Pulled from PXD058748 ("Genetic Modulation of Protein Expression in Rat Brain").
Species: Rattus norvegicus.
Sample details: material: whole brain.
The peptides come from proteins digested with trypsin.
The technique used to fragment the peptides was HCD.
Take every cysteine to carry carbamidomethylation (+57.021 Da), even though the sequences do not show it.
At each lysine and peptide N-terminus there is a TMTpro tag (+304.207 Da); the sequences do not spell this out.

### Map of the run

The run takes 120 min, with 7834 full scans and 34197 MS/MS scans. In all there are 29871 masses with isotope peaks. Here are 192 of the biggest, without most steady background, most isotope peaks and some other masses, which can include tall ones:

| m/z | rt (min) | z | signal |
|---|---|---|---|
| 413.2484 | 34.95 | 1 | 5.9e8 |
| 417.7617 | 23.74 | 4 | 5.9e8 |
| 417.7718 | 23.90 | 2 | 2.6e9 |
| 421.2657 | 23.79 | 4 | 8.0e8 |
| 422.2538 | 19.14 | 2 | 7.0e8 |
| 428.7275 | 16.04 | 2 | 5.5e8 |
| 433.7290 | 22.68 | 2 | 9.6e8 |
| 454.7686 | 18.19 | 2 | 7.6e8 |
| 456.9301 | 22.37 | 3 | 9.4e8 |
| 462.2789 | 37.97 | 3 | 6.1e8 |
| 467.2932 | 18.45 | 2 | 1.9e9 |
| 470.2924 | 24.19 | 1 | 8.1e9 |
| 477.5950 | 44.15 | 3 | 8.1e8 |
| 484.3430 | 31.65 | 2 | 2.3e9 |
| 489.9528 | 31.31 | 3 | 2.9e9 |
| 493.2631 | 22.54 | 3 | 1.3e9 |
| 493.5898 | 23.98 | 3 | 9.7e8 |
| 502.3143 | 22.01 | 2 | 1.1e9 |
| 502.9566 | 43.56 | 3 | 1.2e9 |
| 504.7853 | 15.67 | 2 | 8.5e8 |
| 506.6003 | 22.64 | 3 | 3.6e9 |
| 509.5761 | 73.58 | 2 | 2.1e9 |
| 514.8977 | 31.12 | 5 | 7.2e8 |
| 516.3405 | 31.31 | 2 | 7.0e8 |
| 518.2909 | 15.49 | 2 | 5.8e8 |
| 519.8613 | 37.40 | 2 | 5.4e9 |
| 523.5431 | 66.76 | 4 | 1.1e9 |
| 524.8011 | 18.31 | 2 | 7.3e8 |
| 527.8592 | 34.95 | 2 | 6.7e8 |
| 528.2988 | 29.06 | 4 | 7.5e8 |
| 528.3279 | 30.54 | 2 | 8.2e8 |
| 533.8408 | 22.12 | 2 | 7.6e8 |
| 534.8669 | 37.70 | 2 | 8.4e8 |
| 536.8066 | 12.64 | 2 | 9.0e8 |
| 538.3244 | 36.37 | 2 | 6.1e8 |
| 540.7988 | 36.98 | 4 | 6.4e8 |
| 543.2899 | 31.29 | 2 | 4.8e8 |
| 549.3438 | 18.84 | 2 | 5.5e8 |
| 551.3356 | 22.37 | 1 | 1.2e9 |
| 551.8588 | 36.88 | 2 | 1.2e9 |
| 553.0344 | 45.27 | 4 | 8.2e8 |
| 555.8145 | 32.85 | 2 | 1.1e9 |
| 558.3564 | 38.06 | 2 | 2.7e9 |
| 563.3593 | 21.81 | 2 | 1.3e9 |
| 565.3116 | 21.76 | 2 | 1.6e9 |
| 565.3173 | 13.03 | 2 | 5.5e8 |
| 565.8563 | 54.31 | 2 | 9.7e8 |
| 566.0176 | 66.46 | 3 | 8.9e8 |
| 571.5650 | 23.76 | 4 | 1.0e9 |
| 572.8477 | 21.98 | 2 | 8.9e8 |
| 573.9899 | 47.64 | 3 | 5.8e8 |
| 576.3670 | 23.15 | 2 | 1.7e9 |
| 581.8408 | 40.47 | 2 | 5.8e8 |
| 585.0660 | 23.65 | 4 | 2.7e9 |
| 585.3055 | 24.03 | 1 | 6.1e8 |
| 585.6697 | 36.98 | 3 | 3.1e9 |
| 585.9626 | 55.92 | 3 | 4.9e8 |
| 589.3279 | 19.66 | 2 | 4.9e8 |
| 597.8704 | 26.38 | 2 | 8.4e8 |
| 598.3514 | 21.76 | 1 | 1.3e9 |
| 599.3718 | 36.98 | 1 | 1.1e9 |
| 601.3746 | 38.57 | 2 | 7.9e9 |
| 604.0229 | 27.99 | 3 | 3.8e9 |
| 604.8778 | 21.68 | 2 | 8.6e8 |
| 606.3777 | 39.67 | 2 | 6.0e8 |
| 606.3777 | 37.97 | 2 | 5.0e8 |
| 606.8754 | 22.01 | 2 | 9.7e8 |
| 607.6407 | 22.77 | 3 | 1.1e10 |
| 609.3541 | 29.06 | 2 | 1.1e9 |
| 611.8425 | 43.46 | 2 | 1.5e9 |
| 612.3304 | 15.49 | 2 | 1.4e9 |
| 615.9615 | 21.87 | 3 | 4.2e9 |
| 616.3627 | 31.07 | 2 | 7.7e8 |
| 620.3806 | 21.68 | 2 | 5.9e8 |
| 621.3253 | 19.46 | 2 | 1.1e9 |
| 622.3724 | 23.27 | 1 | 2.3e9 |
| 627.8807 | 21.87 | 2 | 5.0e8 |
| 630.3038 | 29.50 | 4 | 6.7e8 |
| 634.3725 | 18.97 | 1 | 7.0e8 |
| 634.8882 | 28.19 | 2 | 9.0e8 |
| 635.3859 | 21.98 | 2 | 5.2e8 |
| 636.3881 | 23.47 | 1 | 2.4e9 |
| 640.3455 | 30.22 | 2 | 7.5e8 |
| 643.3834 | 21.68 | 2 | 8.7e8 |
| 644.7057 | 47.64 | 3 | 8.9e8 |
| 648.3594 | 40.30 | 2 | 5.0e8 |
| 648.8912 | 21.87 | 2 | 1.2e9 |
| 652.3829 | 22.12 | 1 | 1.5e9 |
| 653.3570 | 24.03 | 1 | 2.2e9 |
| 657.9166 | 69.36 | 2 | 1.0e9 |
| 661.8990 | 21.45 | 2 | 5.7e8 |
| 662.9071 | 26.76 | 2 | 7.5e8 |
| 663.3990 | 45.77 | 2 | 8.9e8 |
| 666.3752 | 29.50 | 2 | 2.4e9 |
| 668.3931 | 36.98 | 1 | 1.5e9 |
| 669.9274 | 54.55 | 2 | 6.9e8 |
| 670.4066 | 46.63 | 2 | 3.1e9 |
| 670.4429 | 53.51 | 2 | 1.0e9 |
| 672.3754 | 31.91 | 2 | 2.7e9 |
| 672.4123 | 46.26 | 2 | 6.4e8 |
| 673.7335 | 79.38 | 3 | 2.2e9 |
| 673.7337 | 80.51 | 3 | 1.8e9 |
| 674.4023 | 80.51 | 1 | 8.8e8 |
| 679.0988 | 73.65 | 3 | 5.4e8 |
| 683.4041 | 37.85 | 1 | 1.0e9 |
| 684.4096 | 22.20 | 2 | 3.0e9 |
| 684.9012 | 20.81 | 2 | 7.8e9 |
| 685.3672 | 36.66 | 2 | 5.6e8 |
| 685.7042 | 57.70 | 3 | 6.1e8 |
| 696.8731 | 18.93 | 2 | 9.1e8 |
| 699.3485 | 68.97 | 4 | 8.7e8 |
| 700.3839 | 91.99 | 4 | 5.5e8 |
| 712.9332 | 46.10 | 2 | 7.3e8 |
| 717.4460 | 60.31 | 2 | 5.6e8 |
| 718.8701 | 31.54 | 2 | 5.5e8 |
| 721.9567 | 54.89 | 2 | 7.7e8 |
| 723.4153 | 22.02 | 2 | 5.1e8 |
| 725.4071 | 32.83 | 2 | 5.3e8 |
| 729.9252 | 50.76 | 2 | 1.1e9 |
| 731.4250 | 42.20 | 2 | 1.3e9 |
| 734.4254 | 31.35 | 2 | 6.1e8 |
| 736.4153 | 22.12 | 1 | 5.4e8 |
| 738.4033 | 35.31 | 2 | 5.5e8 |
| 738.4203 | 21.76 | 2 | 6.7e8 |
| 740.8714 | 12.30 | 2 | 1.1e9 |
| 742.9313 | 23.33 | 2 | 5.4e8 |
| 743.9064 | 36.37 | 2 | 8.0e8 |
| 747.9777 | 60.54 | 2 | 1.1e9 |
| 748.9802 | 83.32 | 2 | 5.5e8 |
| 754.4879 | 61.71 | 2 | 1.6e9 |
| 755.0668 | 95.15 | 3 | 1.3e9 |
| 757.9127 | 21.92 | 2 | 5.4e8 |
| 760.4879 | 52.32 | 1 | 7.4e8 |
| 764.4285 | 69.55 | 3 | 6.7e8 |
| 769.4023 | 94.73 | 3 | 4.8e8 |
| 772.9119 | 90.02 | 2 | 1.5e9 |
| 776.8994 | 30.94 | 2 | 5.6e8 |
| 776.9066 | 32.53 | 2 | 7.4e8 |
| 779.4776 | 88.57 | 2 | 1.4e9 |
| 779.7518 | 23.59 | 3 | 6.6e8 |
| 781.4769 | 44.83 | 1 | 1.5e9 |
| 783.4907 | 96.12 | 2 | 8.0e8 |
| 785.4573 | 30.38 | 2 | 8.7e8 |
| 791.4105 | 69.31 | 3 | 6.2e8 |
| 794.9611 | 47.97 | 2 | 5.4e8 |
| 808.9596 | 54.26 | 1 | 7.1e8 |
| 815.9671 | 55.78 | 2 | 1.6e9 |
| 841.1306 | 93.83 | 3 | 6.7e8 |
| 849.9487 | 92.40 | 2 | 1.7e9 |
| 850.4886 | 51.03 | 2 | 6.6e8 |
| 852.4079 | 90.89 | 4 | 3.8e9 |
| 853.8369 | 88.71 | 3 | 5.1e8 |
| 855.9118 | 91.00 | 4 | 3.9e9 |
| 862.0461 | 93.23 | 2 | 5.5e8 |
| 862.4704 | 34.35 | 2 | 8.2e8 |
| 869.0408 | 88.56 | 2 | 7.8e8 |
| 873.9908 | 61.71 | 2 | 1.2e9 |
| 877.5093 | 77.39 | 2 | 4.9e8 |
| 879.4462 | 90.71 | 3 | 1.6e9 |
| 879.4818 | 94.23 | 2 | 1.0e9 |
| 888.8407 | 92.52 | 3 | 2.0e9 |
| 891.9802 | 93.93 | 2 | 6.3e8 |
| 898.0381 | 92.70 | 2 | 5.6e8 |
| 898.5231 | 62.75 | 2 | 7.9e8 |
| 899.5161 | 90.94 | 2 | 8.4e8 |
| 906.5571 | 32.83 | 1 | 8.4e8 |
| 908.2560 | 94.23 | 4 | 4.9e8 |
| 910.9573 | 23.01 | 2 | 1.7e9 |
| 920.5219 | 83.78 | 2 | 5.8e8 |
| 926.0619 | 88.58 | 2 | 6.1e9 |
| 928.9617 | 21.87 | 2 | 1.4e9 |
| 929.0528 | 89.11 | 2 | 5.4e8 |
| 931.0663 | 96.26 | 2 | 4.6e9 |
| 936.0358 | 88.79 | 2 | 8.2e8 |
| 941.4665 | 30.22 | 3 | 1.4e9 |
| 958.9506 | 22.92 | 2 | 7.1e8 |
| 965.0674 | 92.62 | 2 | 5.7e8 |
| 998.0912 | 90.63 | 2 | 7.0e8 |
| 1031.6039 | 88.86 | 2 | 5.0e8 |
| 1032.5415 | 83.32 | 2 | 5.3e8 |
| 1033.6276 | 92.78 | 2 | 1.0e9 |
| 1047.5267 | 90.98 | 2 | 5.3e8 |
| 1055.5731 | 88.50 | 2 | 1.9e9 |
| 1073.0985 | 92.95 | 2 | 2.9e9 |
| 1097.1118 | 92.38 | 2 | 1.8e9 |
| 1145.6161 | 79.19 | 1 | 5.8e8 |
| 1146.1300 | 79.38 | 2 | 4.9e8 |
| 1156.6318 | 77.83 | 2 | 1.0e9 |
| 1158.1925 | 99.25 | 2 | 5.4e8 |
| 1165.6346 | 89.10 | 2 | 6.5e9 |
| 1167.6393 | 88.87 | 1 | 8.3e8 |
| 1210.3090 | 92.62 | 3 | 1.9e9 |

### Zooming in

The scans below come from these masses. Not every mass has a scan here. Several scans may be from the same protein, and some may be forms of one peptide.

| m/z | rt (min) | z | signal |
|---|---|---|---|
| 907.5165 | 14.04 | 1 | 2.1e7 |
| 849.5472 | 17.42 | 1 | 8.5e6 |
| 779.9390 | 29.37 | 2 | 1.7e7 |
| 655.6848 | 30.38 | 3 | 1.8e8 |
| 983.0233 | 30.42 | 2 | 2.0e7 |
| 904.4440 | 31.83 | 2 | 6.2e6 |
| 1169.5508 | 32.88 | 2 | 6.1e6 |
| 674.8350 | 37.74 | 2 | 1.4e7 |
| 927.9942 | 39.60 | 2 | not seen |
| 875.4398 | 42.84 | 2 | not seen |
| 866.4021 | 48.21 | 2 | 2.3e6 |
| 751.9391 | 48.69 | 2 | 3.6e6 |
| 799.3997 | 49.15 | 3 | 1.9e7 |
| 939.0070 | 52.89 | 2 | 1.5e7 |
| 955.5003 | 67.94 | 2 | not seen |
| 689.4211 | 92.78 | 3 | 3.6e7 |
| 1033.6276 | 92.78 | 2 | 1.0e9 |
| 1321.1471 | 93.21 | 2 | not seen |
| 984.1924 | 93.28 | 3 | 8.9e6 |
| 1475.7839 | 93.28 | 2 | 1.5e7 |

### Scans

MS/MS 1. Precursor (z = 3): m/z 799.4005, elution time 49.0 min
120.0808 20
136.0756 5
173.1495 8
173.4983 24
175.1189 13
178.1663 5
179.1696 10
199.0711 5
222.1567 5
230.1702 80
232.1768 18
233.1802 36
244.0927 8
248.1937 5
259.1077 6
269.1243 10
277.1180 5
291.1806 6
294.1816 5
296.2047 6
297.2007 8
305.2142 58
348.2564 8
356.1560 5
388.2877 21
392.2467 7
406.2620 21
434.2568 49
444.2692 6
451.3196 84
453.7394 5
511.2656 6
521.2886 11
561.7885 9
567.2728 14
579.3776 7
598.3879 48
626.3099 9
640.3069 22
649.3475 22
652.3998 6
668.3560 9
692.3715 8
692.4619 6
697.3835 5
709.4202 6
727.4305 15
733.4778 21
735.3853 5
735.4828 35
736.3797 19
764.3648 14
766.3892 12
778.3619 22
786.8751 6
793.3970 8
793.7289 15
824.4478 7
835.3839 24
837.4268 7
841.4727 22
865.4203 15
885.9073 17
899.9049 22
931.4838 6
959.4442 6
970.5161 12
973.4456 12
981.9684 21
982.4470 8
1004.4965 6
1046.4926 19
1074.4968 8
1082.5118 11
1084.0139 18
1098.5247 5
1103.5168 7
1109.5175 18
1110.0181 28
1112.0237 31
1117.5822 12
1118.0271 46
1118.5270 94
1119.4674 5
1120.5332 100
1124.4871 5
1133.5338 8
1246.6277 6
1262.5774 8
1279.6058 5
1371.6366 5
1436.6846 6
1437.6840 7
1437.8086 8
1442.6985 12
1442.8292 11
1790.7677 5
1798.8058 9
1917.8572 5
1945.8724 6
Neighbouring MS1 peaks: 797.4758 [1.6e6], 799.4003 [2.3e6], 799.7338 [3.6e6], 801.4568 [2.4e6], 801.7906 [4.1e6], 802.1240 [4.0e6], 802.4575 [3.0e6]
Matched peaks:
- y1, 451.3196
- y2, 598.3879
- y3, 727.4305
- y4, 841.4727
- y5, 970.5161
- y6, 1117.5822
- y7, 1246.6277
- y9++, 766.3892
- y13++, 981.9684
- b1, 434.2568
- b2, 521.2886
- b3, 649.3475
- b4, 736.3797
- b5, 865.4203
- b6++, 511.2656
- b8, 1279.6058
- b8++, 640.3069
- b10++, 778.3619
- b11++, 835.3839
- b12, 1798.8058
- b12++, 899.9049
- b13, 1945.8724
- b13++, 973.4456
- y2-NH3++, 291.1806
- y3-H2O, 709.4202
- y4-NH3, 824.4478
- b6-NH3, 1004.4965
- b7-NH3, 1133.5338
- b7-NH3++, 567.2728
- b8-NH3, 1262.5774
- a1, 406.2620
- a5, 837.4268
- p-H2O+++, 793.3970
- p-NH3+++, 793.7289
- immonium F, 120.0808
- whole tag, 305.2142
Best candidate: ESQSEREEFENEFK
Probability correct: 0.99
Other candidates: none close

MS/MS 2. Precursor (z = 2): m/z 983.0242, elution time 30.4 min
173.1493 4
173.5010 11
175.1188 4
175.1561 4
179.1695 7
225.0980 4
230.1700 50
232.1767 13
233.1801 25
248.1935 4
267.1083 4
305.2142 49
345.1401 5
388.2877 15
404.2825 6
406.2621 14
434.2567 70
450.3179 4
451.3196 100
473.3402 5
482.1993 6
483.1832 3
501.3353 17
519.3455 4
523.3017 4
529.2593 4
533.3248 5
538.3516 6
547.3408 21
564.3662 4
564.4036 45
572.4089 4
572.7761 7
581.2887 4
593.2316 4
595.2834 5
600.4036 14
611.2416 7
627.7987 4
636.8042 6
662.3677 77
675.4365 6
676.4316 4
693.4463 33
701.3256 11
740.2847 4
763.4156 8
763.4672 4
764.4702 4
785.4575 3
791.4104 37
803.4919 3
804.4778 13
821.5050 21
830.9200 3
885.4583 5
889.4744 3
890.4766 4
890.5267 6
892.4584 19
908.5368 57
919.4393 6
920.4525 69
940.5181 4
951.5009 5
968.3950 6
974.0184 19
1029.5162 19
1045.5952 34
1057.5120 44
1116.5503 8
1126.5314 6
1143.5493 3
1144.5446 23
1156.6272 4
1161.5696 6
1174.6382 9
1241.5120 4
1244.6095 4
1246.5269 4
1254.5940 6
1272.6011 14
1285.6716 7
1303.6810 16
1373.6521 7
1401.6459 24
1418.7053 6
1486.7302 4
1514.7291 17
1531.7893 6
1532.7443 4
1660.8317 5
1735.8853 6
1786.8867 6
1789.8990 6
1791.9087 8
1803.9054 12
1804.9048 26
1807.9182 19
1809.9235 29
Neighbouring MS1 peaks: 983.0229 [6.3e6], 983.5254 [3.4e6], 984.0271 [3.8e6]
Matched peaks:
- y1, 451.3196
- y2, 564.4036
- y3, 693.4463
- y4, 821.5050
- y5, 908.5368
- y6, 1045.5952
- y6++, 523.3017
- y7, 1174.6382
- y8, 1303.6810
- y9, 1418.7053
- y10, 1531.7893
- b1, 434.2567
- b2, 547.3408
- b3, 662.3677
- b4, 791.4104
- b5, 920.4525
- b6, 1057.5120
- b6++, 529.2593
- b7, 1144.5446
- b7++, 572.7761
- b8, 1272.6011
- b8++, 636.8042
- b9, 1401.6459
- b9++, 701.3256
- b10, 1514.7291
- y3-H2O, 675.4365
- y4-H2O, 803.4919
- y4-NH3, 804.4778
- y5-H2O, 890.5267
- y7-H2O, 1156.6272
- y8-H2O, 1285.6716
- b7-H2O, 1126.5314
- b8-H2O, 1254.5940
- b8-H2O++, 627.7987
- a1, 406.2621
- a2, 519.3455
- a4, 763.4156
- a5, 892.4584
- a6, 1029.5162
- a7, 1116.5503
- a8, 1244.6095
- a9, 1373.6521
- a10, 1486.7302
- p-H2O++, 974.0184
- int. HS, 225.0980
- int. EH, 267.1083
- int. SQE, 345.1401
- int. EHSQ, 482.1993
- int. EEHS, 483.1832
- whole tag, 305.2142
Best candidate: ELDEEHSQELK
Probability correct: 0.99
Other candidates: none close

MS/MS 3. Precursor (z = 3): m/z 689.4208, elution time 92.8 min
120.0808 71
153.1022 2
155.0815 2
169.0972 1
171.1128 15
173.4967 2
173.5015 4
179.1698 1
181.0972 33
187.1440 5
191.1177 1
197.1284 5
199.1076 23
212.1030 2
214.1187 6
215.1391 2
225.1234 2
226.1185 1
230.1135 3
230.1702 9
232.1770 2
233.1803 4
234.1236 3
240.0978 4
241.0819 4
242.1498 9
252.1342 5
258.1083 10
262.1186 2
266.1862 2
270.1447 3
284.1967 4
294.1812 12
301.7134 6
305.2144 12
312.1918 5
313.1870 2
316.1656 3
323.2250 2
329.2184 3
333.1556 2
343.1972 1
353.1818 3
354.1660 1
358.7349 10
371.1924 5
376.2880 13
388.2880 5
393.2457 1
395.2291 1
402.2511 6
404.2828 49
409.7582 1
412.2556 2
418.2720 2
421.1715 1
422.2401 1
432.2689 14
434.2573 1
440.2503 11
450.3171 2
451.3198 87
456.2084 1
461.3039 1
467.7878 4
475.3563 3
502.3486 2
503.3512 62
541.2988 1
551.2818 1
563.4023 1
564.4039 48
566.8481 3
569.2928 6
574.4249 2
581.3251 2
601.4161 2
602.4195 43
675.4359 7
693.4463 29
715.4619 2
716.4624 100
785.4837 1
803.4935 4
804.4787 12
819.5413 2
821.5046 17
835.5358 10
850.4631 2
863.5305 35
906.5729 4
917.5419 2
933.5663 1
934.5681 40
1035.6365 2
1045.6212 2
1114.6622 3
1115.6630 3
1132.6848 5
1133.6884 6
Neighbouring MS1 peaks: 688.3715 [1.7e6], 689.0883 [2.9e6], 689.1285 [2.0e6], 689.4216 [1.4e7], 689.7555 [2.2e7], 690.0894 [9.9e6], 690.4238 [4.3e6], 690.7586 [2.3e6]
Matched peaks:
- y1, 451.3198
- y2, 564.4039
- y3, 693.4463
- y4, 821.5046
- y6, 1035.6365
- y7++, 566.8481
- b1, 404.2828
- b2, 503.3512
- b3, 602.4195
- b4, 716.4624
- b5, 863.5305
- b6, 934.5681
- y3-H2O, 675.4359
- y4-H2O, 803.4935
- y4-NH3, 804.4787
- y4-H2O++, 402.2511
- b6-NH3, 917.5419
- b8-H2O, 1114.6622
- a1, 376.2880
- a2, 475.3563
- a3, 574.4249
- a5, 835.5358
- a6, 906.5729
- int. AP, 169.0972
- int. PT-CO, 171.1128
- int. PT-H2O, 181.0972
- int. TI-CO, 187.1440
- int. TI-H2O, 197.1284
- int. PT, 199.1076
- int. VN, 214.1187
- int. TI, 215.1391
- int. QE-CO, 230.1135
- int. NF-CO, 234.1236
- int. QE-H2O, 240.0978
- int. IQ, 242.1498
- int. APT-H2O, 252.1342
- int. QE, 258.1083
- int. NF, 262.1186
- int. APT, 270.1447
- int. PTI-H2O, 294.1812
- int. PTI, 312.1918
- int. VVN, 313.1870
- int. FAP, 316.1656
- int. NFA, 333.1556
- int. TIQ, 343.1972
- int. IQE-H2O, 353.1818
- int. IQE, 371.1924
- int. PTIQ, 440.2503
- int. PTIQE, 569.2928
- immonium F, 120.0808
- whole tag, 305.2144
- b8-H2O iso1, 1115.6630
Best candidate: VVVNFAPTIQEIK
Probability correct: 0.99
Other candidates: none close

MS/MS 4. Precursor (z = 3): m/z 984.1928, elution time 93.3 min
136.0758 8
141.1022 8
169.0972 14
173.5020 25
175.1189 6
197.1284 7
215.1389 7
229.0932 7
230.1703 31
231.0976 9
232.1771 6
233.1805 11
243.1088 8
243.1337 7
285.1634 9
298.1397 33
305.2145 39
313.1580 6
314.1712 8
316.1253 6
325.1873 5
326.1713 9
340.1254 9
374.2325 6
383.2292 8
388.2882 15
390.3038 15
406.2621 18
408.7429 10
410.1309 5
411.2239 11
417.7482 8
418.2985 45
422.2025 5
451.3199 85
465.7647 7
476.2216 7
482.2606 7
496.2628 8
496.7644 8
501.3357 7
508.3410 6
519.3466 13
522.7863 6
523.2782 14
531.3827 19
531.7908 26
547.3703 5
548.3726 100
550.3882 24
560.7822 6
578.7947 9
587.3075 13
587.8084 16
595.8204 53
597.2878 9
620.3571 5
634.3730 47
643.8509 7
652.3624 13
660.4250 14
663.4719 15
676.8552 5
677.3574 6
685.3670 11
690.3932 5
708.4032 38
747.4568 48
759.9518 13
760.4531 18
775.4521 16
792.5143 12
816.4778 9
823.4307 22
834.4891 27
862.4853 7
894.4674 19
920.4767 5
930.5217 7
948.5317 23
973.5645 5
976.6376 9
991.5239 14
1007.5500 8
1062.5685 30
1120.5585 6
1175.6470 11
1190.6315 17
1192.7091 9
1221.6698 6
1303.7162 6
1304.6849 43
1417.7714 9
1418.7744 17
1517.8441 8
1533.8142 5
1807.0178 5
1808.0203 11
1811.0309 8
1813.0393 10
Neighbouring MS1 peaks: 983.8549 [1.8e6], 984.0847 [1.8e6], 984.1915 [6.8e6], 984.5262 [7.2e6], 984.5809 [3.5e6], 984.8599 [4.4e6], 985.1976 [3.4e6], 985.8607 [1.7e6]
Matched peaks:
- y1, 451.3199
- y2, 548.3726
- y3, 708.4032
- y4, 823.4307
- y5, 894.4674
- y6, 1007.5500
- y9, 1304.6849
- y10, 1417.7714
- b1, 406.2621
- b2, 519.3466
- b3, 634.3730
- b4, 747.4568
- b5, 834.4891
- b6, 948.5317
- b7, 1062.5685
- b8, 1190.6315
- b9, 1303.7162
- b11, 1533.8142
- y3-H2O, 690.3932
- b2-H2O, 501.3357
- b5-H2O, 816.4778
- b6-H2O, 930.5217
- int. PAE, 298.1397
- int. AEL, 314.1712
- int. SNN, 316.1253
- int. EIPA, 411.2239
- int. PAELA, 482.2606
- int. PAELAD, 597.2878
- whole tag, 305.2145
Best candidate: TLDLSNNQLTEIPAELADCPK
Probability correct: 0.99
Other candidates: none close

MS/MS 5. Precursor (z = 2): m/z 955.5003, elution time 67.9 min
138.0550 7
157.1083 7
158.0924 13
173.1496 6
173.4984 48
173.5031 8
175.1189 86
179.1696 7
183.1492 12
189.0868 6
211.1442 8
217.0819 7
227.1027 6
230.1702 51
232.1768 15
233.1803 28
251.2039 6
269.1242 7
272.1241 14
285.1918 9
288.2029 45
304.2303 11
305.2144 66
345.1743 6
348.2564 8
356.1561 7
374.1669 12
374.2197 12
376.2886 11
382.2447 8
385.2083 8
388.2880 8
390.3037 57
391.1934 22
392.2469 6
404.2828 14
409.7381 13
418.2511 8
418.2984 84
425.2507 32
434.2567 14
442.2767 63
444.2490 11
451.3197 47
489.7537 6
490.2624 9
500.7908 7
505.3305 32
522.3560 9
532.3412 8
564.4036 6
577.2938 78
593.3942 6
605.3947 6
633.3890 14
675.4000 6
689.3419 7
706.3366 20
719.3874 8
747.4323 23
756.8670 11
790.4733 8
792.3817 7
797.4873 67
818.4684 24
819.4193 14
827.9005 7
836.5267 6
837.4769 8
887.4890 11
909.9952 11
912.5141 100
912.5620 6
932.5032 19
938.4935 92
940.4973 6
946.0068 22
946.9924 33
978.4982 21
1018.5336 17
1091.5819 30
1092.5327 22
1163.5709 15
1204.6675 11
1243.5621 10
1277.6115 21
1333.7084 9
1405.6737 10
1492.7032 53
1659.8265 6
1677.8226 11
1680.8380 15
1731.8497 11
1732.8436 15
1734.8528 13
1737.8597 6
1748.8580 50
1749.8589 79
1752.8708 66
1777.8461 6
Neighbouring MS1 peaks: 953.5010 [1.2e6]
Matched peaks:
- y1, 175.1189
- y3, 391.1934
- y4, 490.2624
- y5, 577.2938
- y6, 706.3366
- y7, 819.4193
- y8, 932.5032
- y9, 1092.5327
- y10, 1163.5709
- y11, 1277.6115
- y12, 1405.6737
- y13, 1492.7032
- b1, 418.2984
- b2, 505.3305
- b3, 633.3890
- b4, 747.4323
- b5, 818.4684
- b6, 978.4982
- b7, 1091.5819
- b8, 1204.6675
- b9, 1333.7084
- y1-H2O, 157.1083
- y1-NH3, 158.0924
- y3-NH3, 374.1669
- a1, 390.3037
- a3, 605.3947
- a5, 790.4733
- p-NH3++, 946.9924
- whole tag, 305.2144
Best candidate: LSQNACILESVSER
Probability correct: 0.99
Other candidates: none close

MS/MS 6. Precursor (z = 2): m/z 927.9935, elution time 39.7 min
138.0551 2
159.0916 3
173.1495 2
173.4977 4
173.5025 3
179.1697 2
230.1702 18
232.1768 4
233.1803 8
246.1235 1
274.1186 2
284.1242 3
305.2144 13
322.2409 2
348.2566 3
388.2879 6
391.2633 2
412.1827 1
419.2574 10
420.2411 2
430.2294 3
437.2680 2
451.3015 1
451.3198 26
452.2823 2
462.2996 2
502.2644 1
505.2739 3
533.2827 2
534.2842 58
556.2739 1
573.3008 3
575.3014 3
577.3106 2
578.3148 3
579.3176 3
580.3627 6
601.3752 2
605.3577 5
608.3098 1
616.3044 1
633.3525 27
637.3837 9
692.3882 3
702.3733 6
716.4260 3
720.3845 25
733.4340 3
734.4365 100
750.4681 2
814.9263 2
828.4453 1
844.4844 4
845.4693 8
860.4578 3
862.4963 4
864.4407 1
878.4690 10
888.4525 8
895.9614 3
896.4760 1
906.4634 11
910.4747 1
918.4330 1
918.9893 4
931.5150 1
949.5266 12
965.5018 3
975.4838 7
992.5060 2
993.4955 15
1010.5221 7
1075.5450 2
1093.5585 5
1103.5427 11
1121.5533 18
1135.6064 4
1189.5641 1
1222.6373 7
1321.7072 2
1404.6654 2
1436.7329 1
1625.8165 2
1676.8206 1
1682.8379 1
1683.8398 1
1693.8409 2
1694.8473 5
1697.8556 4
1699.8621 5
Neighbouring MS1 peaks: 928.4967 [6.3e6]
Matched peaks:
- y1, 451.3198
- y2, 580.3627
- y3, 637.3837
- y4, 734.4365
- y5, 862.4963
- y6, 949.5266
- y7, 1135.6064
- y8, 1222.6373
- y9, 1321.7072
- y10, 1436.7329
- b1, 419.2574
- b2, 534.2842
- b3, 633.3525
- b4, 720.3845
- b5, 906.4634
- b6, 993.4955
- b7, 1121.5533
- b10, 1404.6654
- y4-H2O, 716.4260
- y5-H2O, 844.4844
- y5-NH3, 845.4693
- y6-H2O, 931.5150
- b4-H2O, 702.3733
- b5-H2O, 888.4525
- b6-H2O, 975.4838
- b7-H2O, 1103.5427
- a1, 391.2633
- a3, 605.3577
- a4, 692.3882
- a5, 878.4690
- a6, 965.5018
- a7, 1093.5585
- p-H2O++, 918.9893
- int. SW-CO, 246.1235
- int. SW, 274.1186
- int. PGE, 284.1242
- int. QPGE, 412.1827
- immonium W, 159.0916
- whole tag, 305.2144
Best candidate: NDVSWSQPGEK
Probability correct: 0.99
Other candidates: none close

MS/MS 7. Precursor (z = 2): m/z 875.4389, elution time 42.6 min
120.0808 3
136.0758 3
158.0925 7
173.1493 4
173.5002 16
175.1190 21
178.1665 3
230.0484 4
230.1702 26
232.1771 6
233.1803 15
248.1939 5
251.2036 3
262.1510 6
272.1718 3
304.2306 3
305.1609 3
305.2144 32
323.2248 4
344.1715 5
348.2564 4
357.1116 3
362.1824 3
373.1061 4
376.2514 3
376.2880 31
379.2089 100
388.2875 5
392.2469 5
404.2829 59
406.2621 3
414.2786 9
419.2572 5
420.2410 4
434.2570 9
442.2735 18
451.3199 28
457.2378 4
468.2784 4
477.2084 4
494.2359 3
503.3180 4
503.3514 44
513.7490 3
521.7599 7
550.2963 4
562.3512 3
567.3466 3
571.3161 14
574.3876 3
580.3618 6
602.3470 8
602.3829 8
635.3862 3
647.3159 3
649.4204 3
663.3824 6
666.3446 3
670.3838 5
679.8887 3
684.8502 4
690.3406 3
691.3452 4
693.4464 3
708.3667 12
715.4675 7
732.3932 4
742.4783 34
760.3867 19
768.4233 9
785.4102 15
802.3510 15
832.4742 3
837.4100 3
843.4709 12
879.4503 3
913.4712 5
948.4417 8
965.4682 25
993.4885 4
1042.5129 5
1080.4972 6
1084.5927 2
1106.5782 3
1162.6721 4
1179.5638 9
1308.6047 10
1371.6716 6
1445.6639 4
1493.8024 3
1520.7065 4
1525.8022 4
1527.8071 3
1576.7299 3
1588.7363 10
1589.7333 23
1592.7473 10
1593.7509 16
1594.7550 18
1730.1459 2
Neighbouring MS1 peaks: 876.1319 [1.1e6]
Matched peaks:
- y1, 175.1190
- y3, 379.2089
- y4, 494.2359
- y6, 708.3667
- y7, 837.4100
- y8, 965.4682
- y9, 1080.4972
- y10, 1179.5638
- y11, 1308.6047
- b1, 442.2735
- b2, 571.3161
- b3, 670.3838
- b4, 785.4102
- b5, 913.4712
- b6, 1042.5129
- b6++, 521.7599
- b9, 1371.6716
- y1-NH3, 158.0925
- y2-NH3, 305.1609
- y3-NH3, 362.1824
- y4-NH3, 477.2084
- y6-NH3, 691.3452
- y8-NH3, 948.4417
- a1, 414.2786
- immonium F, 120.0808
- whole tag, 305.2144
Best candidate: HEVDQELTDGFR
Probability correct: 0.99
Other candidates: none close

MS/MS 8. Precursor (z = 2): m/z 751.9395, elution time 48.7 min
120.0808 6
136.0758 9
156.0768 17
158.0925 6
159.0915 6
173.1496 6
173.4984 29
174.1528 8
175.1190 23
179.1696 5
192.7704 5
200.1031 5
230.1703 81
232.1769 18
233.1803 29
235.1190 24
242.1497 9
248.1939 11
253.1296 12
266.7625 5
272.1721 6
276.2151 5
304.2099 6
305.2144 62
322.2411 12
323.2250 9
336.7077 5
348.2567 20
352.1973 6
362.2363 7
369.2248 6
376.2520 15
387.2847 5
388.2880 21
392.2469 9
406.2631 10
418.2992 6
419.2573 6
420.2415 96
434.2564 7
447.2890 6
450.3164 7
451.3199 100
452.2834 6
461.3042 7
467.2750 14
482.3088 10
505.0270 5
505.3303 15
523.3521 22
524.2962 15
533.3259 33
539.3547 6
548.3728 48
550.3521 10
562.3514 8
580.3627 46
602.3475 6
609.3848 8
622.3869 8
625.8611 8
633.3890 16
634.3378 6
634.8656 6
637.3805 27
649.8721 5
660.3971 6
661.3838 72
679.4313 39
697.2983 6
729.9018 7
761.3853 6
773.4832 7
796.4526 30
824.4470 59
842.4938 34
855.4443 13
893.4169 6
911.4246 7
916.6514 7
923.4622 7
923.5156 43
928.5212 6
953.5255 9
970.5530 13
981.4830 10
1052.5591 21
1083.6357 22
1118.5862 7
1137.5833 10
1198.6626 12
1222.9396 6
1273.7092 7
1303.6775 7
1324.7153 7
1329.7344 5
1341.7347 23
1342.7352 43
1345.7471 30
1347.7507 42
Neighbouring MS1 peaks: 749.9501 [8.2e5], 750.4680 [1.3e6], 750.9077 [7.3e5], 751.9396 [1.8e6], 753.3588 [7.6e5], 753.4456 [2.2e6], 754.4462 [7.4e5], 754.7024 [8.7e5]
Matched peaks:
- y1, 451.3199
- y2, 580.3627
- y3, 679.4313
- y4, 842.4938
- y5, 970.5530
- y6, 1083.6357
- b1, 420.2415
- b2, 533.3259
- b3, 661.3838
- b4, 824.4470
- b5, 923.5156
- b6, 1052.5591
- y2-H2O, 562.3514
- y5-NH3, 953.5255
- a1, 392.2469
- a2, 505.3303
- a3, 633.3890
- a4, 796.4526
- immonium Y, 136.0758
- whole tag, 305.2144
Best candidate: DLQYVEK
Probability correct: 0.99
Other candidates: none close

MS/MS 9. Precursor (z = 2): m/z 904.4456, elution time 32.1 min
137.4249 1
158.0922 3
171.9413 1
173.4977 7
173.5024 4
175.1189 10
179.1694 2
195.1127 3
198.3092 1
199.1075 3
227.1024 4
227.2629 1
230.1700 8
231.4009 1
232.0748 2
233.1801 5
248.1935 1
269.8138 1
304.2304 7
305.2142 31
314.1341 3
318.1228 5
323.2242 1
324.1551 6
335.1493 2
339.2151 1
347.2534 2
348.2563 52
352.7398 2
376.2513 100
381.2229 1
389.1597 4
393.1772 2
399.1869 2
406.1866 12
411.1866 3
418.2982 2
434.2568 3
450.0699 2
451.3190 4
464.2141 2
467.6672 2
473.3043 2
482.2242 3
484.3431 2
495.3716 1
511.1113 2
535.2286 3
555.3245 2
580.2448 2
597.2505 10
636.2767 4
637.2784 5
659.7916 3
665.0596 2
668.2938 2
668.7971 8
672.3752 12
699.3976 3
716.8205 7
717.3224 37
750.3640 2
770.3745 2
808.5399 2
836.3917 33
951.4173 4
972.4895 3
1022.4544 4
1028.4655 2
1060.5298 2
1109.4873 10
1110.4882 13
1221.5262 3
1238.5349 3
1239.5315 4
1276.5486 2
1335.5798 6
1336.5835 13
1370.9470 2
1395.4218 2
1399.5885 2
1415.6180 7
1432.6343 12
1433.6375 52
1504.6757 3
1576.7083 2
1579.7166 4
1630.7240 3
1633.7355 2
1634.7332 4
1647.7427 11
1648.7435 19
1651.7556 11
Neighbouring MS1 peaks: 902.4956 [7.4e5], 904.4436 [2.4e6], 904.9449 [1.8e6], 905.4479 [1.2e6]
Matched peaks:
- y1, 175.1189
- y2, 335.1493
- y3, 406.1866
- y4, 535.2286
- y5, 636.2767
- y7, 836.3917
- y8, 951.4173
- y9, 1022.4544
- y10, 1109.4873
- y11, 1238.5349
- y12, 1335.5798
- y12++, 668.2938
- y13, 1432.6343
- y13++, 716.8205
- b1, 376.2513
- b2, 473.3043
- b4, 699.3976
- b7, 972.4895
- y1-NH3, 158.0922
- y2-NH3, 318.1228
- y3-NH3, 389.1597
- y13-NH3, 1415.6180
- a1, 348.2563
- int. PP, 195.1127
- int. PE-CO, 199.1075
- int. PE, 227.1024
- int. AC, 232.0748
- int. PES, 314.1341
- int. PPE, 324.1551
- int. PPES, 411.1866
- int. PPESA, 482.2242
- int. PPESAD, 597.2505
- whole tag, 305.2142
- y10 iso1, 1110.4882
- y11 iso1, 1239.5315
Best candidate: APPESADSLTEACR
Probability correct: 0.99
Other candidates: none close

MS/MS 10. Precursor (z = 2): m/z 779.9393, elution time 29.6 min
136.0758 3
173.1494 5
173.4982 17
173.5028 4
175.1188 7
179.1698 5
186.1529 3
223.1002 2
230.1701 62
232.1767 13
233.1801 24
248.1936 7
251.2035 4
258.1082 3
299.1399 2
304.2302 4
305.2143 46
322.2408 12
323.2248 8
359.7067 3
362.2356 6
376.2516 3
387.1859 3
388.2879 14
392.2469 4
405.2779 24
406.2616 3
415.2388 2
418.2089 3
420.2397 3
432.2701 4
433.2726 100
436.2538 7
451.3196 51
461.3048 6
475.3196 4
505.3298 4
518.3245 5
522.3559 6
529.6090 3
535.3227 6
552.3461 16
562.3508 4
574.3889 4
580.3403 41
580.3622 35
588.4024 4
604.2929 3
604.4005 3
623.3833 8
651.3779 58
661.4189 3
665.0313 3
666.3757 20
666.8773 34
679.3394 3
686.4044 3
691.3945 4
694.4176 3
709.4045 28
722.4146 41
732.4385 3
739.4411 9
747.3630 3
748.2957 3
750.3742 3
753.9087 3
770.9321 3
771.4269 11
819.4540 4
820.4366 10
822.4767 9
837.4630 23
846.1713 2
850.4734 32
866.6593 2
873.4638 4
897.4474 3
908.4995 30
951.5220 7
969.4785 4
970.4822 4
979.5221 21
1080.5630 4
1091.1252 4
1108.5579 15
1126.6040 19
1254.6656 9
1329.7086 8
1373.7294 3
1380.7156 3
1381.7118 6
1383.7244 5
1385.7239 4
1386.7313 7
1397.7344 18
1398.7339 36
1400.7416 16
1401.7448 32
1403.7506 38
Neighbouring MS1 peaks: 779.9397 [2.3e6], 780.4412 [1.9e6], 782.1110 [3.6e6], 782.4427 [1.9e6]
Matched peaks:
- y1, 451.3196
- y2, 580.3622
- y3, 709.4045
- y4, 837.4630
- y5, 908.4995
- y7, 1126.6040
- b1, 433.2726
- b2, 580.3403
- b3, 651.3779
- b4, 722.4146
- b5, 850.4734
- b6, 979.5221
- b7, 1108.5579
- y2-H2O, 562.3508
- y3-H2O, 691.3945
- y4-H2O, 819.4540
- y4-NH3, 820.4366
- a1, 405.2779
- a2, 552.3461
- a3, 623.3833
- a4, 694.4176
- a5, 822.4767
- a6, 951.5220
- a7, 1080.5630
- p-H2O++, 770.9321
- p-NH3++, 771.4269
- int. QE, 258.1082
- int. FAAQ, 418.2089
- whole tag, 305.2143
Best candidate: QFAAQEEK
Probability correct: 0.99
Other candidates: none close

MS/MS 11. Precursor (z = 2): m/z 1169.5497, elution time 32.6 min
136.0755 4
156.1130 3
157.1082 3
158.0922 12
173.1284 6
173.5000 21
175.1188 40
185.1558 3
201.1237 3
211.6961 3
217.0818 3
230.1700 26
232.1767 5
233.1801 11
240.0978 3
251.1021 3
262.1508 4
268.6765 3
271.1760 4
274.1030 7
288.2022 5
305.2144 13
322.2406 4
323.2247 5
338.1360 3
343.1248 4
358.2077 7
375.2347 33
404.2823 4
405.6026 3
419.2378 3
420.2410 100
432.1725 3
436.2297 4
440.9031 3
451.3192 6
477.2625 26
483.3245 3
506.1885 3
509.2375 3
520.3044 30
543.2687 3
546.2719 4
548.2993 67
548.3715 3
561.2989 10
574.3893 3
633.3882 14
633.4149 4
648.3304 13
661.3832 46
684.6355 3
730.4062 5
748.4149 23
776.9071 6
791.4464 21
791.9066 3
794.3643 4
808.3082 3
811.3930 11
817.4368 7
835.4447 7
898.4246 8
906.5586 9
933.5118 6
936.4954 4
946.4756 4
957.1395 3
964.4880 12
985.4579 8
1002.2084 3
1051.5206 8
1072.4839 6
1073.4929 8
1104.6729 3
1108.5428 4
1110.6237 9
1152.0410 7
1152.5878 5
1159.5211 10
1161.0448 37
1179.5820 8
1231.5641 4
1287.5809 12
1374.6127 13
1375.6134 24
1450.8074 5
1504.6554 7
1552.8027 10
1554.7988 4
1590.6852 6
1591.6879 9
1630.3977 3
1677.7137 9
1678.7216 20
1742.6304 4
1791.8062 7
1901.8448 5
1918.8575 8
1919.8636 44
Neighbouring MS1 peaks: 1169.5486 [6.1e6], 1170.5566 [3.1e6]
Matched peaks:
- y1, 175.1188
- y2, 288.2022
- y3, 375.2347
- y5, 561.2989
- y6, 648.3304
- y7, 811.3930
- y8, 898.4246
- y9, 985.4579
- y10, 1072.4839
- y11, 1159.5211
- y13, 1287.5809
- y14, 1374.6127
- y16, 1590.6852
- y17, 1677.7137
- y20, 1918.8575
- b1, 420.2410
- b2, 477.2625
- b3, 548.2993
- b4, 661.3832
- b5, 748.4149
- b6, 835.4447
- b7, 964.4880
- b8, 1051.5206
- b9, 1108.5428
- b10, 1179.5820
- y1-H2O, 157.1082
- y1-NH3, 158.0922
- y2-NH3, 271.1760
- y3-NH3, 358.2077
- y7-NH3, 794.3643
- y20-NH3, 1901.8448
- b5-H2O, 730.4062
- b6-H2O, 817.4368
- b7-H2O, 946.4756
- a3, 520.3044
- a4, 633.3882
- a7, 936.4954
- p-NH3++, 1161.0448
- int. LS-CO, 173.1284
- int. LS, 201.1237
- int. SE, 217.0818
- int. SY, 251.1021
- int. ESG, 274.1030
- int. SSY, 338.1360
- immonium Y, 136.0755
- whole tag, 305.2144
- y10 iso1, 1073.4929
- y16 iso1, 1591.6879
Best candidate: DGALSSESGASSSSYSGESLR
Probability correct: 0.99
Other candidates: none close

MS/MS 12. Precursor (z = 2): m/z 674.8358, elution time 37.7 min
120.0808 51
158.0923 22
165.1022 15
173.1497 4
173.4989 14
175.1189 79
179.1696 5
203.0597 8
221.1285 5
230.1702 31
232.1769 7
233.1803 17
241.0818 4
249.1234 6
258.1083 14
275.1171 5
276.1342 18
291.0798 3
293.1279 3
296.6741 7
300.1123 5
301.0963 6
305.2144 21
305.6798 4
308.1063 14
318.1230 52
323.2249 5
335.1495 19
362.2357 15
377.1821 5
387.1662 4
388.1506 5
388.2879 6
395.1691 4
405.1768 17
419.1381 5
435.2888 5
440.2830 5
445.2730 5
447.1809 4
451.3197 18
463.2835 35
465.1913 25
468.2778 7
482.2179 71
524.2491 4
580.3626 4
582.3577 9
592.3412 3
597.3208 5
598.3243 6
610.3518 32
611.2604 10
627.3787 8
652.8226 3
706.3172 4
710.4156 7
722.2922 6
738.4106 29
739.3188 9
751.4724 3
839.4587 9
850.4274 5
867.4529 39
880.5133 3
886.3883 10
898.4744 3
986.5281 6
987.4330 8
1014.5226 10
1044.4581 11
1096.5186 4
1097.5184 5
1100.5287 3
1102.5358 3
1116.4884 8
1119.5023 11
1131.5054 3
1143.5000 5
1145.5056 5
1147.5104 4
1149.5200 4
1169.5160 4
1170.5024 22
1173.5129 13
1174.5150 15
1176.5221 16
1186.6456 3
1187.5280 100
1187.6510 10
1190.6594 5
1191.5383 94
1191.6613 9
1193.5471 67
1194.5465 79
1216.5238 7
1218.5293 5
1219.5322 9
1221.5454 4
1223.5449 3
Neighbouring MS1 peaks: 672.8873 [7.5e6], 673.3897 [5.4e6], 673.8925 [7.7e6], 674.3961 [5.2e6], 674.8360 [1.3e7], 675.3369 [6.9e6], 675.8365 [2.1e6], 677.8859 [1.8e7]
Matched peaks:
- y1, 175.1189
- y2, 335.1495
- y3, 482.2179
- y4, 611.2604
- y5, 739.3188
- y6, 886.3883
- y7, 987.4330
- b1, 362.2357
- b2, 463.2835
- b3, 610.3518
- b4, 738.4106
- b5, 867.4529
- b6, 1014.5226
- y1-NH3, 158.0923
- y2-NH3, 318.1230
- y3-NH3, 465.1913
- y5-NH3, 722.2922
- b2-H2O, 445.2730
- b3-H2O, 592.3412
- b5-NH3, 850.4274
- a2, 435.2888
- a3, 582.3577
- a4, 710.4156
- a5, 839.4587
- a6, 986.5281
- int. TFQ, 377.1821
- int. FQE-H2O, 387.1662
- int. FQE, 405.1768
- immonium F, 120.0808
- whole tag, 305.2144
Best candidate: GTFQEFCR
Probability correct: 0.99
Other candidates: none close

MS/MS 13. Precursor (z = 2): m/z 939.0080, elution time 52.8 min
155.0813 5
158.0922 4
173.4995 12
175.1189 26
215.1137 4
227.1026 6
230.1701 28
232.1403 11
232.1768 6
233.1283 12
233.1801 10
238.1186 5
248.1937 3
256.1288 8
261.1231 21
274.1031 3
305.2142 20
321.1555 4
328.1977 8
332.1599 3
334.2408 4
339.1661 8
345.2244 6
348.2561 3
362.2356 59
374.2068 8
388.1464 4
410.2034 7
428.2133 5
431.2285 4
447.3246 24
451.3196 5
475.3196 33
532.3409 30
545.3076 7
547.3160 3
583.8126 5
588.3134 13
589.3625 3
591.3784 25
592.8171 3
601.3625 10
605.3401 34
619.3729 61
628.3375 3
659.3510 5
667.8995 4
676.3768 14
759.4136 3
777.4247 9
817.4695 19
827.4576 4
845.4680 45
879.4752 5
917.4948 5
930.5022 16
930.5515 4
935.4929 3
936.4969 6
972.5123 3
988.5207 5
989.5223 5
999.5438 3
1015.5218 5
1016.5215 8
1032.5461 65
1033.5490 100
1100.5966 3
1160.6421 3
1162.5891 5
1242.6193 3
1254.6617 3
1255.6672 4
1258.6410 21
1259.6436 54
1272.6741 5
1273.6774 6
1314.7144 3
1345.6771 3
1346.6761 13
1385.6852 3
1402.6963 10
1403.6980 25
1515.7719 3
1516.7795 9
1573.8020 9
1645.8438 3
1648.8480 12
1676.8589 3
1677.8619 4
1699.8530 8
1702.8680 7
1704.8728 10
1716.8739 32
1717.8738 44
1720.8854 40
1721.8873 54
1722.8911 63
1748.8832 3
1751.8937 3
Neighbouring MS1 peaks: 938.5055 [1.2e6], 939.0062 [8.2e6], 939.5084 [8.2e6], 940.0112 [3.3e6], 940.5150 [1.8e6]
Matched peaks:
- y1, 175.1189
- y2, 232.1403
- y3, 345.2244
- y5, 605.3401
- y6, 676.3768
- y7, 777.4247
- y9, 935.4929
- y10, 1032.5461
- y12, 1258.6410
- y13, 1345.6771
- y14, 1402.6963
- y15, 1515.7719
- b1, 362.2356
- b2, 475.3196
- b3, 532.3409
- b4, 619.3729
- b6, 845.4680
- b8, 999.5438
- b9, 1100.5966
- b11, 1272.6741
- y1-NH3, 158.0922
- y2-NH3, 215.1137
- y3-NH3, 328.1977
- y5-NH3, 588.3134
- y6-NH3, 659.3510
- y7-H2O, 759.4136
- y8-NH3++, 431.2285
- y10-NH3, 1015.5218
- b4-H2O, 601.3625
- b6-H2O, 827.4576
- b11-H2O, 1254.6617
- a1, 334.2408
- a2, 447.3246
- a4, 591.3784
- a6, 817.4695
- p-NH3++, 930.5022
- int. PG, 155.0813
- int. PE, 227.1026
- int. PY-CO, 233.1283
- int. PGT-H2O, 238.1186
- int. PGT, 256.1288
- int. PY, 261.1231
- int. APY, 332.1599
- int. PYL, 374.2068
- int. PGTTA, 428.2133
- whole tag, 305.2142
- b11-H2O iso1, 1255.6672
- b11 iso1, 1273.6774
Best candidate: GLGSPEPGTTAPYLGR
Probability correct: 0.99
Other candidates: none close

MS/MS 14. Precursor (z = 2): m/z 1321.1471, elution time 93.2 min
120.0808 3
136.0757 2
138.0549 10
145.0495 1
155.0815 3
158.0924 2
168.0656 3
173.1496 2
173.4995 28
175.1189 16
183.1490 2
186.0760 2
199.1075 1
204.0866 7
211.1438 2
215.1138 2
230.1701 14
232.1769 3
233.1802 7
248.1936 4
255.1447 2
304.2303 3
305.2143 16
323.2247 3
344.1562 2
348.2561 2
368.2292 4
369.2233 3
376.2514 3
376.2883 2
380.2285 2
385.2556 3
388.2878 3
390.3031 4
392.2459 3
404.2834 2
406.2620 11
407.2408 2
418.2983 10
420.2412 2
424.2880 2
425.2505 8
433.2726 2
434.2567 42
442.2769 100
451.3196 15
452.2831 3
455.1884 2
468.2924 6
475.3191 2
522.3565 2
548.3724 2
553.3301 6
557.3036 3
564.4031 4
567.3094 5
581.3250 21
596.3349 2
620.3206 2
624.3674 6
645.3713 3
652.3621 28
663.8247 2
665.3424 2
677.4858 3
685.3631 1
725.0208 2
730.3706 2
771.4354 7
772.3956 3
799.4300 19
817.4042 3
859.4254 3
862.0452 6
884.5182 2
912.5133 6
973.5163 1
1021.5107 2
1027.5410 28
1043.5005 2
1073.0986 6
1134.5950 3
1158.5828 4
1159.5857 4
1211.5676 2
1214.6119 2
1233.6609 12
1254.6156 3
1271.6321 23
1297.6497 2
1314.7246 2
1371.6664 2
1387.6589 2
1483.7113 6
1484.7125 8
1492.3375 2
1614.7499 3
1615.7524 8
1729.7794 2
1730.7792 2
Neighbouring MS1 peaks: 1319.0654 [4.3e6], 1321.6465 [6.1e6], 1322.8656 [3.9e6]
Matched peaks:
- y1, 175.1189
- y3, 385.2556
- y4, 442.2769
- y5, 557.3036
- y6, 685.3631
- y7, 772.3956
- y8, 859.4254
- y12, 1214.6119
- y13, 1271.6321
- y15, 1483.7113
- y16, 1614.7499
- y17, 1729.7794
- b1, 434.2567
- b2, 581.3250
- b3, 652.3621
- b4, 799.4300
- b5, 912.5133
- b6, 1027.5410
- b7, 1158.5828
- b11, 1484.7125
- y1-NH3, 158.0924
- y3-NH3, 368.2292
- y4-NH3, 425.2505
- y13-NH3, 1254.6156
- a1, 406.2620
- a2, 553.3301
- a3, 624.3674
- a4, 771.4354
- a5, 884.5182
- int. GP, 155.0815
- int. PL-CO, 183.1490
- int. PL, 211.1438
- int. PDGGQ, 455.1884
- immonium F, 120.0808
- whole tag, 305.2143
- b7 iso1, 1159.5857
- y17 iso1, 1730.7792
Best candidate: EFAFLDMPDGGQGISSQDGPLR
Probability correct: 0.99
Other candidates: none close

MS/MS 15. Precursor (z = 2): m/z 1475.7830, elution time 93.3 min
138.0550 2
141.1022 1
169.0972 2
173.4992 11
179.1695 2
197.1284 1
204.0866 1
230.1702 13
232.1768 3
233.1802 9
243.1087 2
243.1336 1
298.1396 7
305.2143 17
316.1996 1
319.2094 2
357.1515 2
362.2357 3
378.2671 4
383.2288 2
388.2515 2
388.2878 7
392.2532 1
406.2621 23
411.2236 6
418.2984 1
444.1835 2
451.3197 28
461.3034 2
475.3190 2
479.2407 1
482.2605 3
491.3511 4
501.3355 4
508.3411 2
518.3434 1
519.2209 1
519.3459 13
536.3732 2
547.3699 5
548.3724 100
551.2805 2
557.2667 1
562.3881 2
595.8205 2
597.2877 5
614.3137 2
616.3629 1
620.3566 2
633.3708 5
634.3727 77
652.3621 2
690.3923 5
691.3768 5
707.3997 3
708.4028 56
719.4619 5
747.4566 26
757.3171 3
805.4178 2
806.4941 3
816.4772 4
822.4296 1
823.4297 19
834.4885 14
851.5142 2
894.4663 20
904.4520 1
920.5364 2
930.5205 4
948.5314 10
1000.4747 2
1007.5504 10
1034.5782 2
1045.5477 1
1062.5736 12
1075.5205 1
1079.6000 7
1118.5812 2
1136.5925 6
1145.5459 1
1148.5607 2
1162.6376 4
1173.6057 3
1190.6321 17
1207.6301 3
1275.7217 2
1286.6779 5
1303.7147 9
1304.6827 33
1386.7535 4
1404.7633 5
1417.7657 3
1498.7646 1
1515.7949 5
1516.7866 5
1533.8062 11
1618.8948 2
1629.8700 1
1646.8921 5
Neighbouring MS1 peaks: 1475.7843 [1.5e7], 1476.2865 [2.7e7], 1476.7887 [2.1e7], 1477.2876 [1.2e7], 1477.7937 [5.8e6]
The same neutral mass as scan 4, at another charge and at about the same time. Shared peaks include that scan's y1, y2, y3, y4, y5, y6, y9 and y10.
Matched peaks:
- y1, 451.3197
- y2, 548.3724
- y3, 708.4028
- y4, 823.4297
- y5, 894.4663
- y6, 1007.5504
- y7, 1136.5925
- y8, 1207.6301
- y9, 1304.6827
- y10, 1417.7657
- b1, 406.2621
- b2, 519.3459
- b3, 634.3727
- b4, 747.4566
- b5, 834.4885
- b6, 948.5314
- b7, 1062.5736
- b8, 1190.6321
- b9, 1303.7147
- b10, 1404.7633
- b11, 1533.8062
- b12, 1646.8921
- y3-H2O, 690.3923
- y3-NH3, 691.3768
- y4-H2O, 805.4178
- y7-H2O, 1118.5812
- b2-H2O, 501.3355
- b3-H2O, 616.3629
- b5-H2O, 816.4772
- b6-H2O, 930.5205
- b7-NH3, 1045.5477
- b8-NH3, 1173.6057
- b10-H2O, 1386.7535
- b11-H2O, 1515.7949
- b11-NH3, 1516.7866
- b12-NH3, 1629.8700
- a1, 378.2671
- a2, 491.3511
- a4, 719.4619
- a5, 806.4941
- a6, 920.5364
- a7, 1034.5782
- a8, 1162.6376
- a9, 1275.7217
- a12, 1618.8948
- int. PA-CO, 141.1022
- int. PA, 169.0972
- int. NQ, 243.1087
- int. EI, 243.1336
- int. PAE, 298.1396
- int. NNQ, 357.1515
- int. EIPA, 411.2236
- int. SNNQ, 444.1835
- int. PAELA, 482.2605
- int. PAELAD, 597.2877
- whole tag, 305.2143
Best candidate: TLDLSNNQLTEIPAELADCPK
Probability correct: 0.99
Other candidates: none close

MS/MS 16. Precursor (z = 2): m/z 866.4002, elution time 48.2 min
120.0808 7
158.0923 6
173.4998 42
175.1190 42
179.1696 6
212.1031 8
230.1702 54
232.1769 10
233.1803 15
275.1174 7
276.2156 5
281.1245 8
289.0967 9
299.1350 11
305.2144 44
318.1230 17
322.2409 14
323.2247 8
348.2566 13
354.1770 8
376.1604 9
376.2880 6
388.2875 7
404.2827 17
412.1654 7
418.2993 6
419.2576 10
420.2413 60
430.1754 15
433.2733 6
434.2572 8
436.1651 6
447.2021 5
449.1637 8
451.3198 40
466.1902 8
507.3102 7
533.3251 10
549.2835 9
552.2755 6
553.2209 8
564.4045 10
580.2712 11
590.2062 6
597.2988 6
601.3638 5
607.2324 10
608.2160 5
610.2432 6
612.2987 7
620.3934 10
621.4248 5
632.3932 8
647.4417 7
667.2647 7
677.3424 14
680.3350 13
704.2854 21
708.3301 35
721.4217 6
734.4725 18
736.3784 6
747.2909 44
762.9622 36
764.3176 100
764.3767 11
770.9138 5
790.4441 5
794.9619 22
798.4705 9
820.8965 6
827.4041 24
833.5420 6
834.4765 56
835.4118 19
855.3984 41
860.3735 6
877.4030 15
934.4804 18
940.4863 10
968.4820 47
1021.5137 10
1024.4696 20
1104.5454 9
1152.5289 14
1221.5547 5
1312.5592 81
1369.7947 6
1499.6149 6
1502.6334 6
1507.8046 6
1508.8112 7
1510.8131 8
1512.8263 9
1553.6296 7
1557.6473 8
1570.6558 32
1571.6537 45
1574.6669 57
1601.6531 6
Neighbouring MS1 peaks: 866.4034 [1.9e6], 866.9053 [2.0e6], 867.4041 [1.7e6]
Matched peaks:
- y1, 175.1190
- y3, 466.1902
- y4, 553.2209
- y5, 610.2432
- y6, 667.2647
- y7, 764.3176
- y8, 877.4030
- y9, 1024.4696
- y10, 1152.5289
- y11, 1312.5592
- b1, 420.2413
- b2, 580.2712
- b3, 708.3301
- b4, 855.3984
- b5, 968.4820
- y1-NH3, 158.0923
- y2-NH3, 318.1230
- y3-NH3, 449.1637
- y7-NH3, 747.2909
- y8-NH3, 860.3735
- b7-H2O, 1104.5454
- a2, 552.2755
- a3, 680.3350
- a4, 827.4041
- a5, 940.4863
- int. PGG, 212.1031
- int. PGGS, 299.1350
- int. PGGSM, 430.1754
- int. CQF, 436.1651
- int. PGGSMC, 590.2062
- immonium F, 120.0808
- whole tag, 305.2144
Best candidate: DCQFLPGGSMCR
Probability correct: 0.99
Other candidates: none close

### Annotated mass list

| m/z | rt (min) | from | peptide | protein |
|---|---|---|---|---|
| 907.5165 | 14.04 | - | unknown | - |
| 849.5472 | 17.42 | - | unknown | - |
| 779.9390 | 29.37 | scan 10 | QFAAQEEK | Slk |
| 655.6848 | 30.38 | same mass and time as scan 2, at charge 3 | ELDEEHSQELK | Slk |
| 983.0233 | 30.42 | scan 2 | ELDEEHSQELK | Slk |
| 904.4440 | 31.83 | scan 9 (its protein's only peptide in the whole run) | APPESADSLTEACR | Hip1 (rests on one peptide) |
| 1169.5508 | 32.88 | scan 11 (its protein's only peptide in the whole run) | DGALSSESGASSSSYSGESLR | Ccdc177 (rests on one peptide) |
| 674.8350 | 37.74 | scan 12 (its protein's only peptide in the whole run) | GTFQEFCR | Sult4a1 (rests on one peptide) |
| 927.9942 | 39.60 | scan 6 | NDVSWSQPGEK | Picalm |
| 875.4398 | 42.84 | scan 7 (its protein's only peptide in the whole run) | HEVDQELTDGFR | Tor1aip1 (rests on one peptide) |
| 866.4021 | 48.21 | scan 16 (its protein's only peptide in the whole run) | DCQFLPGGSMCR | Adam9 (rests on one peptide) |
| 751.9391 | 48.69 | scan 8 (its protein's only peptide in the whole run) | DLQYVEK | Olfm1 (rests on one peptide) |
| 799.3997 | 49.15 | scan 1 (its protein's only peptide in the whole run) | ESQSEREEFENEFK | Cdc42bpa (rests on one peptide) |
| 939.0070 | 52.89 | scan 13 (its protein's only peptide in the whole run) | GLGSPEPGTTAPYLGR | Zdhhc5 (rests on one peptide) |
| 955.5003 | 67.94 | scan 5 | LSQNACILESVSER | Slk |
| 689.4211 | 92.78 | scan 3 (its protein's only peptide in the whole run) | VVVNFAPTIQEIK | Negr1 (rests on one peptide) |
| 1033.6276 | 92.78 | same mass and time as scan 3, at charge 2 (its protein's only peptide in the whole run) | VVVNFAPTIQEIK | Negr1 (rests on one peptide) |
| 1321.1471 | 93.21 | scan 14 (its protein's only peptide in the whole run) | EFAFLDMPDGGQGISSQDGPLR | Gsdme (rests on one peptide) |
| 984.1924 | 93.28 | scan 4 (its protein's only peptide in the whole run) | TLDLSNNQLTEIPAELADCPK | Lrrc47 (rests on one peptide) |
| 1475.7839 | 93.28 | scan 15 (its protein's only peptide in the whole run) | TLDLSNNQLTEIPAELADCPK | Lrrc47 (rests on one peptide) |

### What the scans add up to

- Scans 2, 5 and 10: 3 peptides of STE20-like serine/threonine-protein kinase (Slk, O08815). These scans cover residues 353-366, 1075-1082 and 1134-1144 of its 1206 residues.